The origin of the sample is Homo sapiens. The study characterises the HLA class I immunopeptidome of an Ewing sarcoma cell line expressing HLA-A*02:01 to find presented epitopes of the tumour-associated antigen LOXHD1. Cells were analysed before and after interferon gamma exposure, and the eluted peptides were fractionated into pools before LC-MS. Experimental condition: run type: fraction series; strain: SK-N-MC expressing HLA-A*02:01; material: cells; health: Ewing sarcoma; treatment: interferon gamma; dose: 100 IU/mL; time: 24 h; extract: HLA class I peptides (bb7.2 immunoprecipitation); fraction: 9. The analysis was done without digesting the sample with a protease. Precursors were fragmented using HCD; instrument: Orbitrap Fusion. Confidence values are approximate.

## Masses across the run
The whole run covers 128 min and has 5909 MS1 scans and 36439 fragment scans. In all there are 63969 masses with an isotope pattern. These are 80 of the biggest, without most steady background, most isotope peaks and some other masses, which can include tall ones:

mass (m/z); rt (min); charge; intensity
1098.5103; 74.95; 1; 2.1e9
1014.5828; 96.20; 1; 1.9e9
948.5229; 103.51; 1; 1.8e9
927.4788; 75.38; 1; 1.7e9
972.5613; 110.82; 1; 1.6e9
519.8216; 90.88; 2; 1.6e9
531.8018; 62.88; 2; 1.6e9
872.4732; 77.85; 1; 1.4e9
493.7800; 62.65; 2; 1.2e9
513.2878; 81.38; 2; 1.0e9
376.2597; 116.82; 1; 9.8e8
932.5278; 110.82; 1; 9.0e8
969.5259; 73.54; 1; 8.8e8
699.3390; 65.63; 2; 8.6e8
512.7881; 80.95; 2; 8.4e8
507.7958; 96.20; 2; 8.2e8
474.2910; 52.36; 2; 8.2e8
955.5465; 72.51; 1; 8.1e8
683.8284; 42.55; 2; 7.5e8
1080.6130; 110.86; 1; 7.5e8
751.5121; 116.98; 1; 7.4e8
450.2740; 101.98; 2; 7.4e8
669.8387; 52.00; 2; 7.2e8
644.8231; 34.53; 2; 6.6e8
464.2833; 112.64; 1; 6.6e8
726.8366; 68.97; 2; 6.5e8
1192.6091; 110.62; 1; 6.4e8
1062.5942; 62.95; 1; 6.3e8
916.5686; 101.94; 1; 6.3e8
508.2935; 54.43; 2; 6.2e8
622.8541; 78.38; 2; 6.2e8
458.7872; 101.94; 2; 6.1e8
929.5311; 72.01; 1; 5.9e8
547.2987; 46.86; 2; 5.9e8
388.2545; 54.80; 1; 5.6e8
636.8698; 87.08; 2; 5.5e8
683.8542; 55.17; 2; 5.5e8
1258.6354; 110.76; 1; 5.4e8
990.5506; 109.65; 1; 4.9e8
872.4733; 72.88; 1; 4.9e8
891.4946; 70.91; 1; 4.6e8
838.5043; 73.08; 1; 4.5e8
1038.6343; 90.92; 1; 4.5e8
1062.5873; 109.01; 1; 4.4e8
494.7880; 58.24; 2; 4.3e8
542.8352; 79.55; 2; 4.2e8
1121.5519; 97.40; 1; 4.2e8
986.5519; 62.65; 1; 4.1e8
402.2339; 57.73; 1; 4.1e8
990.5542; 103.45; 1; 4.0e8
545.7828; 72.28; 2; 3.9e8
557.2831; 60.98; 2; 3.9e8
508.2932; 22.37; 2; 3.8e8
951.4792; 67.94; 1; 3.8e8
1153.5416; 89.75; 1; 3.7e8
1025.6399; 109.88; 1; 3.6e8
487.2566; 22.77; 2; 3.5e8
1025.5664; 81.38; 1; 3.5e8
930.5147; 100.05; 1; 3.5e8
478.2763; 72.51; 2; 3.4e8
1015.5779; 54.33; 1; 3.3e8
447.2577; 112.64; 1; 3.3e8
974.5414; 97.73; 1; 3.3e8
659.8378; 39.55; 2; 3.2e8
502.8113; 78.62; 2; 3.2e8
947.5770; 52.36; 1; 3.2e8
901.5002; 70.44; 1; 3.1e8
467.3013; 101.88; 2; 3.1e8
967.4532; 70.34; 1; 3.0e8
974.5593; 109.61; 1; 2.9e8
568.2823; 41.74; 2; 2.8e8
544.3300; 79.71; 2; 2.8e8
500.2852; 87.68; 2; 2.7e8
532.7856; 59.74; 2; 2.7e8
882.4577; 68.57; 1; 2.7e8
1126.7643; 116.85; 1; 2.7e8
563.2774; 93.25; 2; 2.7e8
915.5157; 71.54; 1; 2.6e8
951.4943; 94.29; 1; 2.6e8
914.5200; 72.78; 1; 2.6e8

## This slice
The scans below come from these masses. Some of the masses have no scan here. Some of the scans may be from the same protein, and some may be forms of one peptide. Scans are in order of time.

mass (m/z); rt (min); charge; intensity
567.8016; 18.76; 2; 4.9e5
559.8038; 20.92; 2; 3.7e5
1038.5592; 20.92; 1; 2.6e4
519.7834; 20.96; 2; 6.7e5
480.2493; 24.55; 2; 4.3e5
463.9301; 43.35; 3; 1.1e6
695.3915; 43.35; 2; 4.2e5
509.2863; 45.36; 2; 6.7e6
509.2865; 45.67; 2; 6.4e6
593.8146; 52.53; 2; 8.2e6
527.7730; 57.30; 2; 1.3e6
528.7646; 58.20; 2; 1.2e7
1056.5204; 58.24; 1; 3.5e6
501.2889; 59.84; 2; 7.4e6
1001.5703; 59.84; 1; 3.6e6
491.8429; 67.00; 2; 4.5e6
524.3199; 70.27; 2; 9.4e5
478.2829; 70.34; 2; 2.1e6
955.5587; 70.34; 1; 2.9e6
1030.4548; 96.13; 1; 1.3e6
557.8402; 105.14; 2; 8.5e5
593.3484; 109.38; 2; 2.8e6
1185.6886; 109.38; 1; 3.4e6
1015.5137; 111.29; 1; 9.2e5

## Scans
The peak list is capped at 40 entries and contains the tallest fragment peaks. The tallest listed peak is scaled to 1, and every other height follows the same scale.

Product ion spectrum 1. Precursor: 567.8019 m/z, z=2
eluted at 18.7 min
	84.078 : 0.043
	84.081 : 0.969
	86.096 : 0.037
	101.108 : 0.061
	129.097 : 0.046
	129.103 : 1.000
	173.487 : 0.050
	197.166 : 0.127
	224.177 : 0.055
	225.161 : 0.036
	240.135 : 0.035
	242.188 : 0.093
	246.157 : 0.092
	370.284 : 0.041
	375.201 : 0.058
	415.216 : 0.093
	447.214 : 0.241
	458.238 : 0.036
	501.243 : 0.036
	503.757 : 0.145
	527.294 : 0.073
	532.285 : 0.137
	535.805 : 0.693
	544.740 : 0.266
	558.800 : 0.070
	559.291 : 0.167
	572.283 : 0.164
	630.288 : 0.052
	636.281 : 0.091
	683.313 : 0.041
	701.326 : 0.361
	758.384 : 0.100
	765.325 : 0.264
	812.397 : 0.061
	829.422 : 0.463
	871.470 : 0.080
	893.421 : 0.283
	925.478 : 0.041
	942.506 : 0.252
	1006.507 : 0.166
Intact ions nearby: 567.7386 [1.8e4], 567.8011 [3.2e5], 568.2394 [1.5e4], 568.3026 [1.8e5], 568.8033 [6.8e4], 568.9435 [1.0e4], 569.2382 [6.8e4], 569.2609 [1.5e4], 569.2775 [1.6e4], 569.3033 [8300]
Possible peptides:
* KLKENM(+15.99)ERA (0.99)
Assigned peaks: immonium K-NH3 (84.081); immonium L/I (86.096); a1 (101.108); b2-H2O (224.177); b2-NH3 (225.161); b2 (242.188); y2 (246.157); b3 (370.284); y3 (375.201); y7-CH4SO++ (415.216); y7++ (447.214); y4-CH4SO (458.238); y8++ (503.757); precursor-CH4SO++ (535.805); precursor-H2O++ (558.800); precursor-NH3++ (559.291); y5-CH4SO (572.283); y5 (636.281); y6-CH4SO (701.326); y6 (765.325); y7-CH4SO (829.422); y7 (893.421); y8-CH4SO (942.506); y8 (1006.507)

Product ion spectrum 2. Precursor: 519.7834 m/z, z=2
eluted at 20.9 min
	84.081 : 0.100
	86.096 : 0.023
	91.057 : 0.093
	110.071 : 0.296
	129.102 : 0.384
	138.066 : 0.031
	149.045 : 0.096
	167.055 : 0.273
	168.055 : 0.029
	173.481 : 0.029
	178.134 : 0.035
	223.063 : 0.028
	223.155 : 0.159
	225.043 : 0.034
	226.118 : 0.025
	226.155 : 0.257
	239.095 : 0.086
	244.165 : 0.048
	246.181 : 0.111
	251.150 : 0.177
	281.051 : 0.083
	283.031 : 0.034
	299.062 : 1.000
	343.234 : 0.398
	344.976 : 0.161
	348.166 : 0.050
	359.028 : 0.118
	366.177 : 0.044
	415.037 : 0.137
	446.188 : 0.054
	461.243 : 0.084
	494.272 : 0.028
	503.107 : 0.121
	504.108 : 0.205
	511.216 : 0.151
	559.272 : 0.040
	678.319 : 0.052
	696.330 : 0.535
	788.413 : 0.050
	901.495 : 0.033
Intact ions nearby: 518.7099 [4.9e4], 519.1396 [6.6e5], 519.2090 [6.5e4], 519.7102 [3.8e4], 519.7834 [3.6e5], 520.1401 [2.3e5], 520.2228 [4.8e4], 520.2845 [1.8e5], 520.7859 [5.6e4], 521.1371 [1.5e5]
Possible peptides:
* HLDKSDPKV (0.99)
Assigned peaks: immonium K-NH3 (84.081); immonium L/I (86.096); immonium H (110.071); a2 (223.155); y2 (246.181); b2 (251.150); y3 (343.234); b3-H2O (348.166); b3 (366.177); int(DKSD) (446.188); b8++ (461.243); b4 (494.272); b6-H2O (678.319); b6 (696.330); y7 (788.413); y8 (901.495)

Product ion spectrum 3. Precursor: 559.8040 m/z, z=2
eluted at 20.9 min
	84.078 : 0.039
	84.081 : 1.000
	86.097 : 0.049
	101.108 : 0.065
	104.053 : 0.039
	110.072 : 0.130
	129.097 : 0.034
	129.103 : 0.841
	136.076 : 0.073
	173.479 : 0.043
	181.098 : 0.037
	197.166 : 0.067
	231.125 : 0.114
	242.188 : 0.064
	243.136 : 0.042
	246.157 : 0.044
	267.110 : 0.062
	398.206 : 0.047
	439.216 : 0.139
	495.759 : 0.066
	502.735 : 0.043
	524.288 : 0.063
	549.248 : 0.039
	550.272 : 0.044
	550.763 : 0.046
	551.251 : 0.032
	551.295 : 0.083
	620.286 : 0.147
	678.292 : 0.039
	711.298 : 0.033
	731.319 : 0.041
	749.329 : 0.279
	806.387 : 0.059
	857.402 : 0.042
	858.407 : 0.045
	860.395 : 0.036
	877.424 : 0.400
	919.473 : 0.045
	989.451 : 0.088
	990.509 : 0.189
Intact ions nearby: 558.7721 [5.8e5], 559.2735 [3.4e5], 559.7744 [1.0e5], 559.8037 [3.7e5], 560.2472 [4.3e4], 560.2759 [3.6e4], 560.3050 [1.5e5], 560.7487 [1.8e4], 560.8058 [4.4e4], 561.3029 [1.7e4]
Relative to scan 1, the neutral mass is about 16.00 Da lighter. Shared peaks include scan 1's b2 and y2. Moved by the same mass, divided by the ion's charge: scan 1's y5 to 620.286, y6 to 749.329, y7 to 877.424, y7++ to 439.216, y8 to 990.509.
Possible peptides:
* KLKENMERA (0.99)
Assigned peaks: immonium K-NH3 (84.081); immonium L/I (86.097); a1 (101.108); immonium M (104.053); b2 (242.188); y2 (246.157); y7++ (439.216); y8++ (495.759); precursor-NH3++ (551.295); y5 (620.286); y6-H2O (731.319); y6 (749.329); y7-NH3 (860.395); y7 (877.424); y8 (990.509)

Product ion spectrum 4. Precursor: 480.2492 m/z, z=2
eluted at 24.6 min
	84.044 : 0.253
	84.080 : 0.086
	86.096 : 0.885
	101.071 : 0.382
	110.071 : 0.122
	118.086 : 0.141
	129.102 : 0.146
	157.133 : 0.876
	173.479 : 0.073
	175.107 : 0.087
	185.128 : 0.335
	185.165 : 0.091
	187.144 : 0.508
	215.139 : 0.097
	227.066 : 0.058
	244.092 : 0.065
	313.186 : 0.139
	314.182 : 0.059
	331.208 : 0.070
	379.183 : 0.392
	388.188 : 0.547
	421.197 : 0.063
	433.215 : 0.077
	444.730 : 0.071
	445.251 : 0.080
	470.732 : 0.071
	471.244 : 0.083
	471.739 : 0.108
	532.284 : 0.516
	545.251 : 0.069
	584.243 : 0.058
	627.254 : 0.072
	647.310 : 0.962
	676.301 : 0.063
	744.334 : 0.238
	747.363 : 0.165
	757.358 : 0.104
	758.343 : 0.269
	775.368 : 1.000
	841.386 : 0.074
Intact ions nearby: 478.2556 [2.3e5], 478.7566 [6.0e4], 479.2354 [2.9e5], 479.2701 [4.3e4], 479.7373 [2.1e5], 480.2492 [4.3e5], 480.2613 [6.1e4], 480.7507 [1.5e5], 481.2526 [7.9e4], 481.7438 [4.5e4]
Possible peptides:
* ALQDSNRGV (0.99)
Assigned peaks: immonium Q-NH3 (84.044); immonium L/I (86.096); immonium Q (101.071); y1 (118.086); a2 (157.133); y2 (175.107); b2 (185.128); int(QD) (244.092); b3 (313.186); y3-NH3 (314.182); y3 (331.208); y7-H2O++ (379.183); y7++ (388.188); y8++ (444.730); y4 (445.251); precursor-H2O++ (471.244); precursor-NH3++ (471.739); y5 (532.284); y6 (647.310); y7-H2O (757.358); y7-NH3 (758.343); y7 (775.368)

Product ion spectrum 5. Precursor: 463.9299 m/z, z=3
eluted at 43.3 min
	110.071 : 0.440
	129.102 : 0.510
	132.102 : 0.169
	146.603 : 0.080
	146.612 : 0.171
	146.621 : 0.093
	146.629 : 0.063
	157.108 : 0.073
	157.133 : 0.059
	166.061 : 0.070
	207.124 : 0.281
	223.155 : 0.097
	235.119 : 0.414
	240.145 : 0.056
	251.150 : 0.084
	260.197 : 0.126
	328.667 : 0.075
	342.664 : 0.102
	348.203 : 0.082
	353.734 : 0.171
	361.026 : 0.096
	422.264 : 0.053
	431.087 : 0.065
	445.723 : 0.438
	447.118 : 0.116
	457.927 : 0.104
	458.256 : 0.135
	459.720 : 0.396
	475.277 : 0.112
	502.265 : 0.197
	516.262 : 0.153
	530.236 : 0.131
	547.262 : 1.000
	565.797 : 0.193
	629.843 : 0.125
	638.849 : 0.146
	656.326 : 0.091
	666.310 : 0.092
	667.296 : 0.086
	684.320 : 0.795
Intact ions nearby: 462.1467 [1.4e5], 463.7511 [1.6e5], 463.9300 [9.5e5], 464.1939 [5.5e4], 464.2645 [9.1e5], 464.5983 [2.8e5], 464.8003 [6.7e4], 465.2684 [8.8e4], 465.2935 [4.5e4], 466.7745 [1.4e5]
Possible peptides:
* RQFDHPHIVKL (0.99)
Assigned peaks: immonium H (110.071); y1 (132.102); int(HP-CO) (207.124); int(HI-CO) (223.155); int(HP) (235.119); int(HI) (251.150); y2 (260.197); b5++ (342.664); int(PHI) (348.203); y6++ (353.734); y7++ (422.264); precursor-H2O+++ (457.927); precursor-NH3+++ (458.256); b7++ (459.720); b8++ (516.262); b4-NH3 (530.236); b4 (547.262); b9++ (565.797); b10++ (629.843); a5 (656.326); b5-H2O (666.310); b5-NH3 (667.296); b5 (684.320)

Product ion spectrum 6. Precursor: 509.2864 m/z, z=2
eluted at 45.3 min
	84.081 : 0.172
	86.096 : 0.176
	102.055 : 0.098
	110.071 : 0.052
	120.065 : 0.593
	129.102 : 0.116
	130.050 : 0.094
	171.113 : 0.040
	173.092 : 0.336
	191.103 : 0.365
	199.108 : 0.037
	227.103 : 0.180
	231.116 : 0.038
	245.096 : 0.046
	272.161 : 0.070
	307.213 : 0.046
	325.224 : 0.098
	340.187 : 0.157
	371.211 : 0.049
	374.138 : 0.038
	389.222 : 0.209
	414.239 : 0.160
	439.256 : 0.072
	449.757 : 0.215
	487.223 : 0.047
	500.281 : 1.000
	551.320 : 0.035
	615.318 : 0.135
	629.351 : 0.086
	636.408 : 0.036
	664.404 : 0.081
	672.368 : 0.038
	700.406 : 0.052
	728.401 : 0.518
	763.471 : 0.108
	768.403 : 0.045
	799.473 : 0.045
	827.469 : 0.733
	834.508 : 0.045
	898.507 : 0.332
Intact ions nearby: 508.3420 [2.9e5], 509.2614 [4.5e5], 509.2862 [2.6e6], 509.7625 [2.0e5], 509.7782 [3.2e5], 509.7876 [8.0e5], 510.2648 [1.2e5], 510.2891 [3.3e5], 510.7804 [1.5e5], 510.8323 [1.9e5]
Possible peptides:
* KLM(+15.99)PEIVAT (0.99)
Assigned peaks: immonium K-NH3 (84.081); immonium L/I (86.096); y1-H2O (102.055); y1 (120.065); int(VA) (171.113); y2-H2O (173.092); y2 (191.103); int(PE-CO) (199.108); int(PE) (227.103); int(M(+15.99)P) (245.096); y3-H2O (272.161); b3-CH4SO (325.224); int(PEI) (340.187); b3-H2O (371.211); int(M(+15.99)PE) (374.138); b3 (389.222); b7++ (414.239); int(PEIV) (439.256); b8++ (449.757); int(LM(+15.99)PE) (487.223); precursor-H2O++ (500.281); b5-CH4SO (551.320); b5 (615.318); y6 (629.351); b6-CH4SO (664.404); a6 (700.406); b6 (728.401); b7-CH4SO (763.471); a7 (799.473); b7 (827.469); b8-CH4SO (834.508); b8 (898.507)

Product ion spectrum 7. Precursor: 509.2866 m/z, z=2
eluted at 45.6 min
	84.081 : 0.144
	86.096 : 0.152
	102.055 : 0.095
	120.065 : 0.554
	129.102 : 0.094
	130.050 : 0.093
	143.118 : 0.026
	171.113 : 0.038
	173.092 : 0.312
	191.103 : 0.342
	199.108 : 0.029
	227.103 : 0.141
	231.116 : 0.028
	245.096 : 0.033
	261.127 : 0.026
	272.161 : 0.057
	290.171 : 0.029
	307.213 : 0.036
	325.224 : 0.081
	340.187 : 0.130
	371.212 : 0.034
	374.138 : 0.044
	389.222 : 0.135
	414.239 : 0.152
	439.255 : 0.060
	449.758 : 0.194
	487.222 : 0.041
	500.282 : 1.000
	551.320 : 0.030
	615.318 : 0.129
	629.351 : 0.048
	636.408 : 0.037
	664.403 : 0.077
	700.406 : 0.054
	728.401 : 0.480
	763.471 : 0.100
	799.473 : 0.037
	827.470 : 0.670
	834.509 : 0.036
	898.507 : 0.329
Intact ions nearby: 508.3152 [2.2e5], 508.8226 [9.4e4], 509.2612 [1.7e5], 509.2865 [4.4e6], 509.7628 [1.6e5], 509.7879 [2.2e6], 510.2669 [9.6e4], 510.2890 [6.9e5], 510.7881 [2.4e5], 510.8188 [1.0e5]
The same precursor as scan 6 and at about the same time. The peaks in common include scan 6's b6, b7, b7++, b8, b8++, y1, y2 and y6.
Possible peptides:
* KLM(+15.99)PEIVAT (0.99)
Assigned peaks: immonium K-NH3 (84.081); immonium L/I (86.096); y1-H2O (102.055); y1 (120.065); int(VA-CO) (143.118); int(VA) (171.113); y2-H2O (173.092); y2 (191.103); int(PE-CO) (199.108); int(PE) (227.103); int(M(+15.99)P) (245.096); int(LM(+15.99)) (261.127); y3-H2O (272.161); y3 (290.171); b3-CH4SO (325.224); int(PEI) (340.187); b3-H2O (371.212); int(M(+15.99)PE) (374.138); b3 (389.222); b7++ (414.239); int(PEIV) (439.255); b8++ (449.758); int(LM(+15.99)PE) (487.222); precursor-H2O++ (500.282); b5-CH4SO (551.320); b5 (615.318); y6 (629.351); b6-CH4SO (664.403); a6 (700.406); b6 (728.401); b7-CH4SO (763.471); a7 (799.473); b7 (827.470); b8-CH4SO (834.509); b8 (898.507)

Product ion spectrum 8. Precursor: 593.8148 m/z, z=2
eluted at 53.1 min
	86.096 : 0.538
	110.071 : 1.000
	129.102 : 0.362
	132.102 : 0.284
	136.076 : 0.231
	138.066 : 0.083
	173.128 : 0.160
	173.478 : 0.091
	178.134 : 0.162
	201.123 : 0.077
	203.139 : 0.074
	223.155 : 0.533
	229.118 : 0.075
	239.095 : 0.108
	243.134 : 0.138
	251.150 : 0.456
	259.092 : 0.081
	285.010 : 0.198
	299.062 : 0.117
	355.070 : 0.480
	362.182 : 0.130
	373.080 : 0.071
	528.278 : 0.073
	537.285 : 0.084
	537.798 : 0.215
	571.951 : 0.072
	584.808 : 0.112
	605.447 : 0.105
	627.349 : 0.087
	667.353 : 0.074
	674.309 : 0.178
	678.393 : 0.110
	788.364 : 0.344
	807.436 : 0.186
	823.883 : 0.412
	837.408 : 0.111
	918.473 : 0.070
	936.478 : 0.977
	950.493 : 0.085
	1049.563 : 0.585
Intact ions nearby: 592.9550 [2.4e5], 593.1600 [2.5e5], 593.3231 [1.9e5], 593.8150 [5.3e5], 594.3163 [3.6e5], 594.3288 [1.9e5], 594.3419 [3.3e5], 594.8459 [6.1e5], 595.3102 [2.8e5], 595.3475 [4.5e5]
Possible peptides:
* HLEEYLRQV (0.99)
Assigned peaks: immonium L/I (86.096); immonium H (110.071); immonium Y (136.076); a2 (223.155); y2-NH3 (229.118); int(LE) (243.134); b2 (251.150); int(EE) (259.092); b3-H2O (362.182); precursor-H2O++ (584.808); y5 (678.393); y6 (807.436); y7-H2O (918.473); y7 (936.478); y8 (1049.563)

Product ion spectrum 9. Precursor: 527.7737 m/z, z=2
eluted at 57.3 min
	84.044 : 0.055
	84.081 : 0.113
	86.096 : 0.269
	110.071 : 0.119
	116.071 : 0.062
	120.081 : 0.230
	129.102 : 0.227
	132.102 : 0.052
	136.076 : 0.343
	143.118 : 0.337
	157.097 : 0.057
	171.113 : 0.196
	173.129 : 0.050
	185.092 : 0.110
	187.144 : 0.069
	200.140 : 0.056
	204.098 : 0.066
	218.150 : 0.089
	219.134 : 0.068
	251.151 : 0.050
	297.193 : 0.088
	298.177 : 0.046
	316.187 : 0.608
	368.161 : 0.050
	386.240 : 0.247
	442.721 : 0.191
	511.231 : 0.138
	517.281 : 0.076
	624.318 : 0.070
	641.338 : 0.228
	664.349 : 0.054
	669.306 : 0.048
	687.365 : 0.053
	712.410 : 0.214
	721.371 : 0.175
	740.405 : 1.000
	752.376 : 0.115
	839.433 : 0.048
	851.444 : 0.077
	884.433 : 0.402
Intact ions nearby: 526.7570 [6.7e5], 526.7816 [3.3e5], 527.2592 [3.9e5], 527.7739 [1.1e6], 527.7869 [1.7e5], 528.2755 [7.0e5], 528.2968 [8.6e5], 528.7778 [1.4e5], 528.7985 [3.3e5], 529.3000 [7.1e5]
Possible peptides:
* AVYGFMPAKA (0.99)
Assigned peaks: immonium K-NH3 (84.081); immonium F (120.081); immonium Y (136.076); a2 (143.118); b2 (171.113); y2-H2O (200.140); y2 (218.150); int(PAK) (297.193); int(YGF) (368.161); y4 (386.240); y8++ (442.721); y5 (517.281); y6 (664.349); b6 (669.306); y7 (721.371); y8 (884.433)

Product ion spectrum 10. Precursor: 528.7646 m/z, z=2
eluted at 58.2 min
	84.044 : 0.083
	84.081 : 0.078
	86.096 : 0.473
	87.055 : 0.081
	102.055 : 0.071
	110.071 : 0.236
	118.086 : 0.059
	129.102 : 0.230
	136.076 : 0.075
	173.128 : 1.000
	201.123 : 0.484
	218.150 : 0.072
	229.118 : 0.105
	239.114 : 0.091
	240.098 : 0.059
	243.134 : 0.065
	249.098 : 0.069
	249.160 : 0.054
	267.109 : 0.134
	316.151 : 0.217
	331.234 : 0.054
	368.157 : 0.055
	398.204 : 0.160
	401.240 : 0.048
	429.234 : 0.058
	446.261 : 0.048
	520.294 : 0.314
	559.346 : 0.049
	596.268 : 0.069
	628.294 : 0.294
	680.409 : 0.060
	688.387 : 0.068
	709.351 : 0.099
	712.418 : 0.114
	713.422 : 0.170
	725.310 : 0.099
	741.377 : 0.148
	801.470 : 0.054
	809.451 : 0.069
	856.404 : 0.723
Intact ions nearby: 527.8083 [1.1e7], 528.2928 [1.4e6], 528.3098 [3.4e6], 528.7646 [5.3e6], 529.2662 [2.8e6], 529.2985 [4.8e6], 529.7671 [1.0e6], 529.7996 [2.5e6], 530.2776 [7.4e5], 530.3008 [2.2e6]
Possible peptides:
* SLDITEHEL (0.85)
Assigned peaks: immonium E-H2O (84.044); immonium L/I (86.096); immonium E (102.055); immonium H (110.071); a2 (173.128); b2 (201.123); int(LD) (229.118); int(EH-CO) (239.114); y2-H2O (243.134); int(EH-H2O) (249.098); int(EH) (267.109); b3 (316.151); int(TEH) (368.157); y3 (398.204); a4 (401.240); b4 (429.234); y5 (628.294); y6 (741.377); y7 (856.404)

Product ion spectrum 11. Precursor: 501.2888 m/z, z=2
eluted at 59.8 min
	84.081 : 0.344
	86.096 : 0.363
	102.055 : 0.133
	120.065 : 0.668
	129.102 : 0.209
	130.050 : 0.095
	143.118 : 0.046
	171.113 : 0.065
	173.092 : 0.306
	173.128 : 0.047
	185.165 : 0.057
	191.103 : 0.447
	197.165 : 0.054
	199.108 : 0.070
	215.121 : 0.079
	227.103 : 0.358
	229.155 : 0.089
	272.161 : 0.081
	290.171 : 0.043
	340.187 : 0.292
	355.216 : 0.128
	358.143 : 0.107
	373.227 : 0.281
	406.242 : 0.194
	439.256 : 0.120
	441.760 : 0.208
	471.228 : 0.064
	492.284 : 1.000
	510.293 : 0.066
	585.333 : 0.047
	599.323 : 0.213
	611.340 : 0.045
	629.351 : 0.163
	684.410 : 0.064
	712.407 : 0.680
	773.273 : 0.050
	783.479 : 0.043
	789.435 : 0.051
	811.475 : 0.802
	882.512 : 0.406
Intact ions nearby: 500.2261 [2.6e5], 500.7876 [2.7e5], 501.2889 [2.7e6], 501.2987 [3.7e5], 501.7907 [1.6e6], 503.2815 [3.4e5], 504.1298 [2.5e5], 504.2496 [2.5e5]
Against scan 6, this peptide measures about 16.00 Da lighter. The peaks in common include scan 6's y1, y2 and y6. Moved by the same mass, divided by the ion's charge: that scan's b3 to 373.227, b5 to 599.323, b6 to 712.407, b7 to 811.475, b7++ to 406.242.
Possible peptides:
* KLMPEIVAT (0.99)
Assigned peaks: immonium K-NH3 (84.081); immonium L/I (86.096); y1-H2O (102.055); y1 (120.065); int(VA-CO) (143.118); int(VA) (171.113); y2-H2O (173.092); y2 (191.103); int(PE-CO) (199.108); int(PE) (227.103); y3-H2O (272.161); y3 (290.171); int(PEI) (340.187); b3-H2O (355.216); int(MPE) (358.143); b3 (373.227); b7++ (406.242); int(PEIV) (439.256); b8++ (441.760); int(LMPE) (471.228); precursor-H2O++ (492.284); int(PEIVA) (510.293); b5 (599.323); y6-H2O (611.340); y6 (629.351); a6 (684.410); b6 (712.407); a7 (783.479); b7 (811.475); b8 (882.512)

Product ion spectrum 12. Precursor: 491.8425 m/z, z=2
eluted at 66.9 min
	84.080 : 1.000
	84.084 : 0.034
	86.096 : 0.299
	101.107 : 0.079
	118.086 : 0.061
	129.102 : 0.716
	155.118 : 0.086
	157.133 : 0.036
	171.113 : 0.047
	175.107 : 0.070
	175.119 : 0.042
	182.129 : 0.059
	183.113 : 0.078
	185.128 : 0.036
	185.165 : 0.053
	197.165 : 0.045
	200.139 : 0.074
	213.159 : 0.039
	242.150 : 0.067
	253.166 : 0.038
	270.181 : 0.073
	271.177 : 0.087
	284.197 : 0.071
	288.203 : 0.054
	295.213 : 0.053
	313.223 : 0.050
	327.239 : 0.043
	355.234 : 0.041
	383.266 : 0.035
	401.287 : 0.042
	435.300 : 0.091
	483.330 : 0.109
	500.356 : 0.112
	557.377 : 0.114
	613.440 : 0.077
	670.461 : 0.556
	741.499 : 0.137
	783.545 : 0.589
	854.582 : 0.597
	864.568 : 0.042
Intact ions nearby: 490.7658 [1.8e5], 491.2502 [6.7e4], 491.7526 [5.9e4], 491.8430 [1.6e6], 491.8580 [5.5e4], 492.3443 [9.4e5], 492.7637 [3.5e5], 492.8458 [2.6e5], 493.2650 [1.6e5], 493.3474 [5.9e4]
Possible peptides:
* KALGLVIRL (0.99)
Assigned peaks: immonium K-NH3 (84.080); immonium L/I (86.096); a1 (101.107); int(AL-CO) (157.133); int(LG) (171.113); b2-H2O (182.129); b2-NH3 (183.113); int(AL) (185.128); int(LV-CO) (185.165); b2 (200.139); int(LV) (213.159); int(ALG) (242.150); int(GLV) (270.181); y2-NH3 (271.177); int(LGL) (284.197); y2 (288.203); b3-H2O (295.213); b3 (313.223); int(ALGL) (355.234); int(LGLV) (383.266); y3 (401.287); b5 (483.330); y4 (500.356); y5 (613.440); y6 (670.461); y7 (783.545); y8 (854.582)

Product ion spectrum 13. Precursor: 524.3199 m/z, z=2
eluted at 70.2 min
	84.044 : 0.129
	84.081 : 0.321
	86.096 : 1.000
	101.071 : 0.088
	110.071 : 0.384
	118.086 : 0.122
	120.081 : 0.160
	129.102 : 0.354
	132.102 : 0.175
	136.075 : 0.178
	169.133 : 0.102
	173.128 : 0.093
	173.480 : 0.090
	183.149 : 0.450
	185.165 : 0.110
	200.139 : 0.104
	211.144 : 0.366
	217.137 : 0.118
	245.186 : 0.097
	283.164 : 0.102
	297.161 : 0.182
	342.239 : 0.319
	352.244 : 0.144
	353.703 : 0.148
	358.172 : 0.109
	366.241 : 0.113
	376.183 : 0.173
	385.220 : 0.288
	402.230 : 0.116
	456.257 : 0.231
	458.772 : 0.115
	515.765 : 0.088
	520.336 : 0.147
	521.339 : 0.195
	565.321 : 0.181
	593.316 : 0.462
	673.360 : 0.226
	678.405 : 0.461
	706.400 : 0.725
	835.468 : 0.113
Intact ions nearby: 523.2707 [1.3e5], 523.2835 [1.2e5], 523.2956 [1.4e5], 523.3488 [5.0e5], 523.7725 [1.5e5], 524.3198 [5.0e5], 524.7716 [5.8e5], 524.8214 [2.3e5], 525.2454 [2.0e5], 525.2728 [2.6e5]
Possible peptides:
* RLDAHLPLL (0.99)
Assigned peaks: immonium L/I (86.096); immonium H (110.071); y1 (132.102); int(LP-CO) (183.149); int(LP) (211.144); y2 (245.186); b5++ (297.161); y3 (342.239); b6++ (353.703); b3 (385.220); b7++ (402.230); b4 (456.257); b8++ (458.772); a5 (565.321); b5 (593.316); a6 (678.405); b6 (706.400)

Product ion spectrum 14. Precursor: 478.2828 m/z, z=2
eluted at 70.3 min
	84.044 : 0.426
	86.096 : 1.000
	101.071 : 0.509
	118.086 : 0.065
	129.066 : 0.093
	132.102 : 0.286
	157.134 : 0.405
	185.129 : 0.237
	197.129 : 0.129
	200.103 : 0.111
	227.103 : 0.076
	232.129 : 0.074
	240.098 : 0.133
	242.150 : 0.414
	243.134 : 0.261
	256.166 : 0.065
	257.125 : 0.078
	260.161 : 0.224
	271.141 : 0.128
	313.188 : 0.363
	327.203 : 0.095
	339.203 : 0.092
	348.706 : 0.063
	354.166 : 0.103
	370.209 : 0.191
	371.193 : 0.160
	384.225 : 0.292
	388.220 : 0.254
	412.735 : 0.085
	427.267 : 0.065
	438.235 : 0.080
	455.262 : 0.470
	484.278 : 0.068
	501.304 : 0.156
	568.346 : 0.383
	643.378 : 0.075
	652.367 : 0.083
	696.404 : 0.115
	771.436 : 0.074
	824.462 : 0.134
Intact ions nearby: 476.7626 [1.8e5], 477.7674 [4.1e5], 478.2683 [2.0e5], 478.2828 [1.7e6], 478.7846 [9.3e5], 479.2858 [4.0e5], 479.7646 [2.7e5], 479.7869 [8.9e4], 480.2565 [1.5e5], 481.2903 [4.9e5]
Possible peptides:
* ALQAAIQQL (0.99)
Assigned peaks: immonium Q-NH3 (84.044); immonium L/I (86.096); immonium Q (101.071); y1 (132.102); a2 (157.134); b2 (185.129); int(QA) (200.103); y2-H2O (242.150); y2-NH3 (243.134); int(AAI) (256.166); int(QQ) (257.125); y2 (260.161); int(QAA) (271.141); b3 (313.188); y3-H2O (370.209); y3-NH3 (371.193); b4 (384.225); y3 (388.220); a5 (427.267); b5-NH3 (438.235); b5 (455.262); y4-NH3 (484.278); y4 (501.304); b6 (568.346); y6 (643.378); b7 (696.404); y7 (771.436); b8 (824.462)

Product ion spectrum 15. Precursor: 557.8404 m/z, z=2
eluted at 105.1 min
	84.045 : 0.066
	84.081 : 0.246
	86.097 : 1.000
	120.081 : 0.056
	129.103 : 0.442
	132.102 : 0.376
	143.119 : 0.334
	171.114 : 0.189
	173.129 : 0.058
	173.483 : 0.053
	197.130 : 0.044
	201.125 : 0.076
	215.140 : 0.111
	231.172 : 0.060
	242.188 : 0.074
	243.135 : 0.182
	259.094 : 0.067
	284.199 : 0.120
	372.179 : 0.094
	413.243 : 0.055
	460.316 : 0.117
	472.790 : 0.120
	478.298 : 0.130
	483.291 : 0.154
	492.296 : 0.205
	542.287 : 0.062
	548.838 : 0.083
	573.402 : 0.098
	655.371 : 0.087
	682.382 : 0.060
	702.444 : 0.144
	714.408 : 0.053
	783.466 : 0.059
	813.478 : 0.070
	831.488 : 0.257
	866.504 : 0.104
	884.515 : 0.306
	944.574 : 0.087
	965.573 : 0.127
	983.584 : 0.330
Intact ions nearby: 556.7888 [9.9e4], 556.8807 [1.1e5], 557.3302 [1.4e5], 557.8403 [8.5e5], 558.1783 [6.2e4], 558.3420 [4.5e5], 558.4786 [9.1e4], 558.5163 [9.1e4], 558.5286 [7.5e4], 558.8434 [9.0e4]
Possible peptides:
* GLLEELKTVL (0.99)
Assigned peaks: immonium E-H2O (84.045); immonium K-NH3 (84.081); immonium L/I (86.097); y1 (132.102); a2 (143.119); b2 (171.114); int(TV-CO) (173.129); int(TV) (201.125); int(LE-CO) (215.140); y2 (231.172); int(LK) (242.188); int(LE) (243.135); int(EE) (259.094); b3 (284.199); int(LEE) (372.179); b4 (413.243); y4 (460.316); y8++ (472.790); b9-H2O++ (483.291); b9++ (492.296); b5 (542.287); precursor-H2O++ (548.838); y5 (573.402); b6 (655.371); y6 (702.444); b7 (783.466); y7-H2O (813.478); y7 (831.488); b8-H2O (866.504); b8 (884.515); y8 (944.574); b9-H2O (965.573); b9 (983.584)

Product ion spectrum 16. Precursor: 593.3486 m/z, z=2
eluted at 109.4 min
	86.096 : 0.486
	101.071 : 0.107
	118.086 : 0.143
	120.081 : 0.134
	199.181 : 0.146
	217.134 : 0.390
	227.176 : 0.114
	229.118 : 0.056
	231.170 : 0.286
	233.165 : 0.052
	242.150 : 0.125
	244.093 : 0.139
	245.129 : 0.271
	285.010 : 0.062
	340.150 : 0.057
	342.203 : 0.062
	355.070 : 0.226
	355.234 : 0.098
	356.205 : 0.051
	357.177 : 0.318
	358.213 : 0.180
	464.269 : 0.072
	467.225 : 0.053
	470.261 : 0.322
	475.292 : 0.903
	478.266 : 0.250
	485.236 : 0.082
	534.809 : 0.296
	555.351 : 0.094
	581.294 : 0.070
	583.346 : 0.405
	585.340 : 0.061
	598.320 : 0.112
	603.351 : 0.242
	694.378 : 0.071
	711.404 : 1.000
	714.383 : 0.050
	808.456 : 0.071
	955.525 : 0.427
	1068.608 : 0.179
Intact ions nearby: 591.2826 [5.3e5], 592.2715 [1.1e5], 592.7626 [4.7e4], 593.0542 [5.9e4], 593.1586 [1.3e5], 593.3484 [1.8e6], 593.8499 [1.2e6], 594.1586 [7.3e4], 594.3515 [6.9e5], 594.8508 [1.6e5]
Possible peptides:
* ILQDLQPFLV (0.99)
Assigned peaks: immonium L/I (86.096); immonium Q (101.071); y1 (118.086); immonium F (120.081); a2 (199.181); int(PF-CO) (217.134); b2 (227.176); int(DL) (229.118); y2 (231.170); int(LQ) (242.150); int(QD) (244.093); int(PF) (245.129); b3 (355.234); int(LQD) (357.177); int(PFL) (358.213); b4 (470.261); y4 (475.292); int(QDLQ) (485.236); a5 (555.351); b5 (583.346); y5 (603.351); b6-NH3 (694.378); b6 (711.404); b7 (808.456); b8 (955.525); b9 (1068.608)

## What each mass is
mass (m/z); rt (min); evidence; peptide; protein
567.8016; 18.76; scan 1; KLKENM(+15.99)ERA; WRN
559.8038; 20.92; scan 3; KLKENMERA; WRN
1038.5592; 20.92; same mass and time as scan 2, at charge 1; HLDKSDPKV; GCN1
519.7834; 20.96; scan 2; HLDKSDPKV; GCN1
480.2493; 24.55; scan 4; ALQDSNRGV; GCN1
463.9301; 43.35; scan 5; RQFDHPHIVKL; PTK2
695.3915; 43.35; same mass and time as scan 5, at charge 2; RQFDHPHIVKL; PTK2
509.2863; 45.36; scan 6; KLM(+15.99)PEIVAT; GCN1
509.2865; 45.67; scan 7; KLM(+15.99)PEIVAT; GCN1
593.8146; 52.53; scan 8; HLEEYLRQV; ARC
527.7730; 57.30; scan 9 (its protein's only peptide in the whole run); AVYGFMPAKA; EIF2A (rests on one peptide)
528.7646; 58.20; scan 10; SLDITEHEL; WRN
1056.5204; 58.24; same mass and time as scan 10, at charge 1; SLDITEHEL; WRN
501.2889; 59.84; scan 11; KLMPEIVAT; GCN1
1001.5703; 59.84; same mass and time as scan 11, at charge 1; KLMPEIVAT; GCN1
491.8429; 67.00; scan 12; KALGLVIRL; GCN1
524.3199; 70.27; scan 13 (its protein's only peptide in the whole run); RLDAHLPLL; HPS6 (rests on one peptide)
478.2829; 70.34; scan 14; ALQAAIQQL; GCN1
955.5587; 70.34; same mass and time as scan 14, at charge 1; ALQAAIQQL; GCN1
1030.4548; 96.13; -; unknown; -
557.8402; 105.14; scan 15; GLLEELKTVL; GCN1
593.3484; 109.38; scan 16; ILQDLQPFLV; WRN
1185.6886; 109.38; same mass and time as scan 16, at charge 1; ILQDLQPFLV; WRN
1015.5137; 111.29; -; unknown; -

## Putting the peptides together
- Scans 1, 3, 10 and 16: 3 peptides of Bifunctional 3'-5' exonuclease/ATP-dependent helicase WRN (WRN, Q14191). These scans cover residues 382-390, 394-402 and 746-755 of its 1432 residues.
- Scans 2, 4, 6, 7, 11, 12, 14 and 15: 6 peptides of Stalled ribosome sensor GCN1 (GCN1, Q92616). These scans cover residues 69-77, 603-612, 1329-1337, 1734-1742, 2285-2293 and 2355-2363 of its 2671 residues.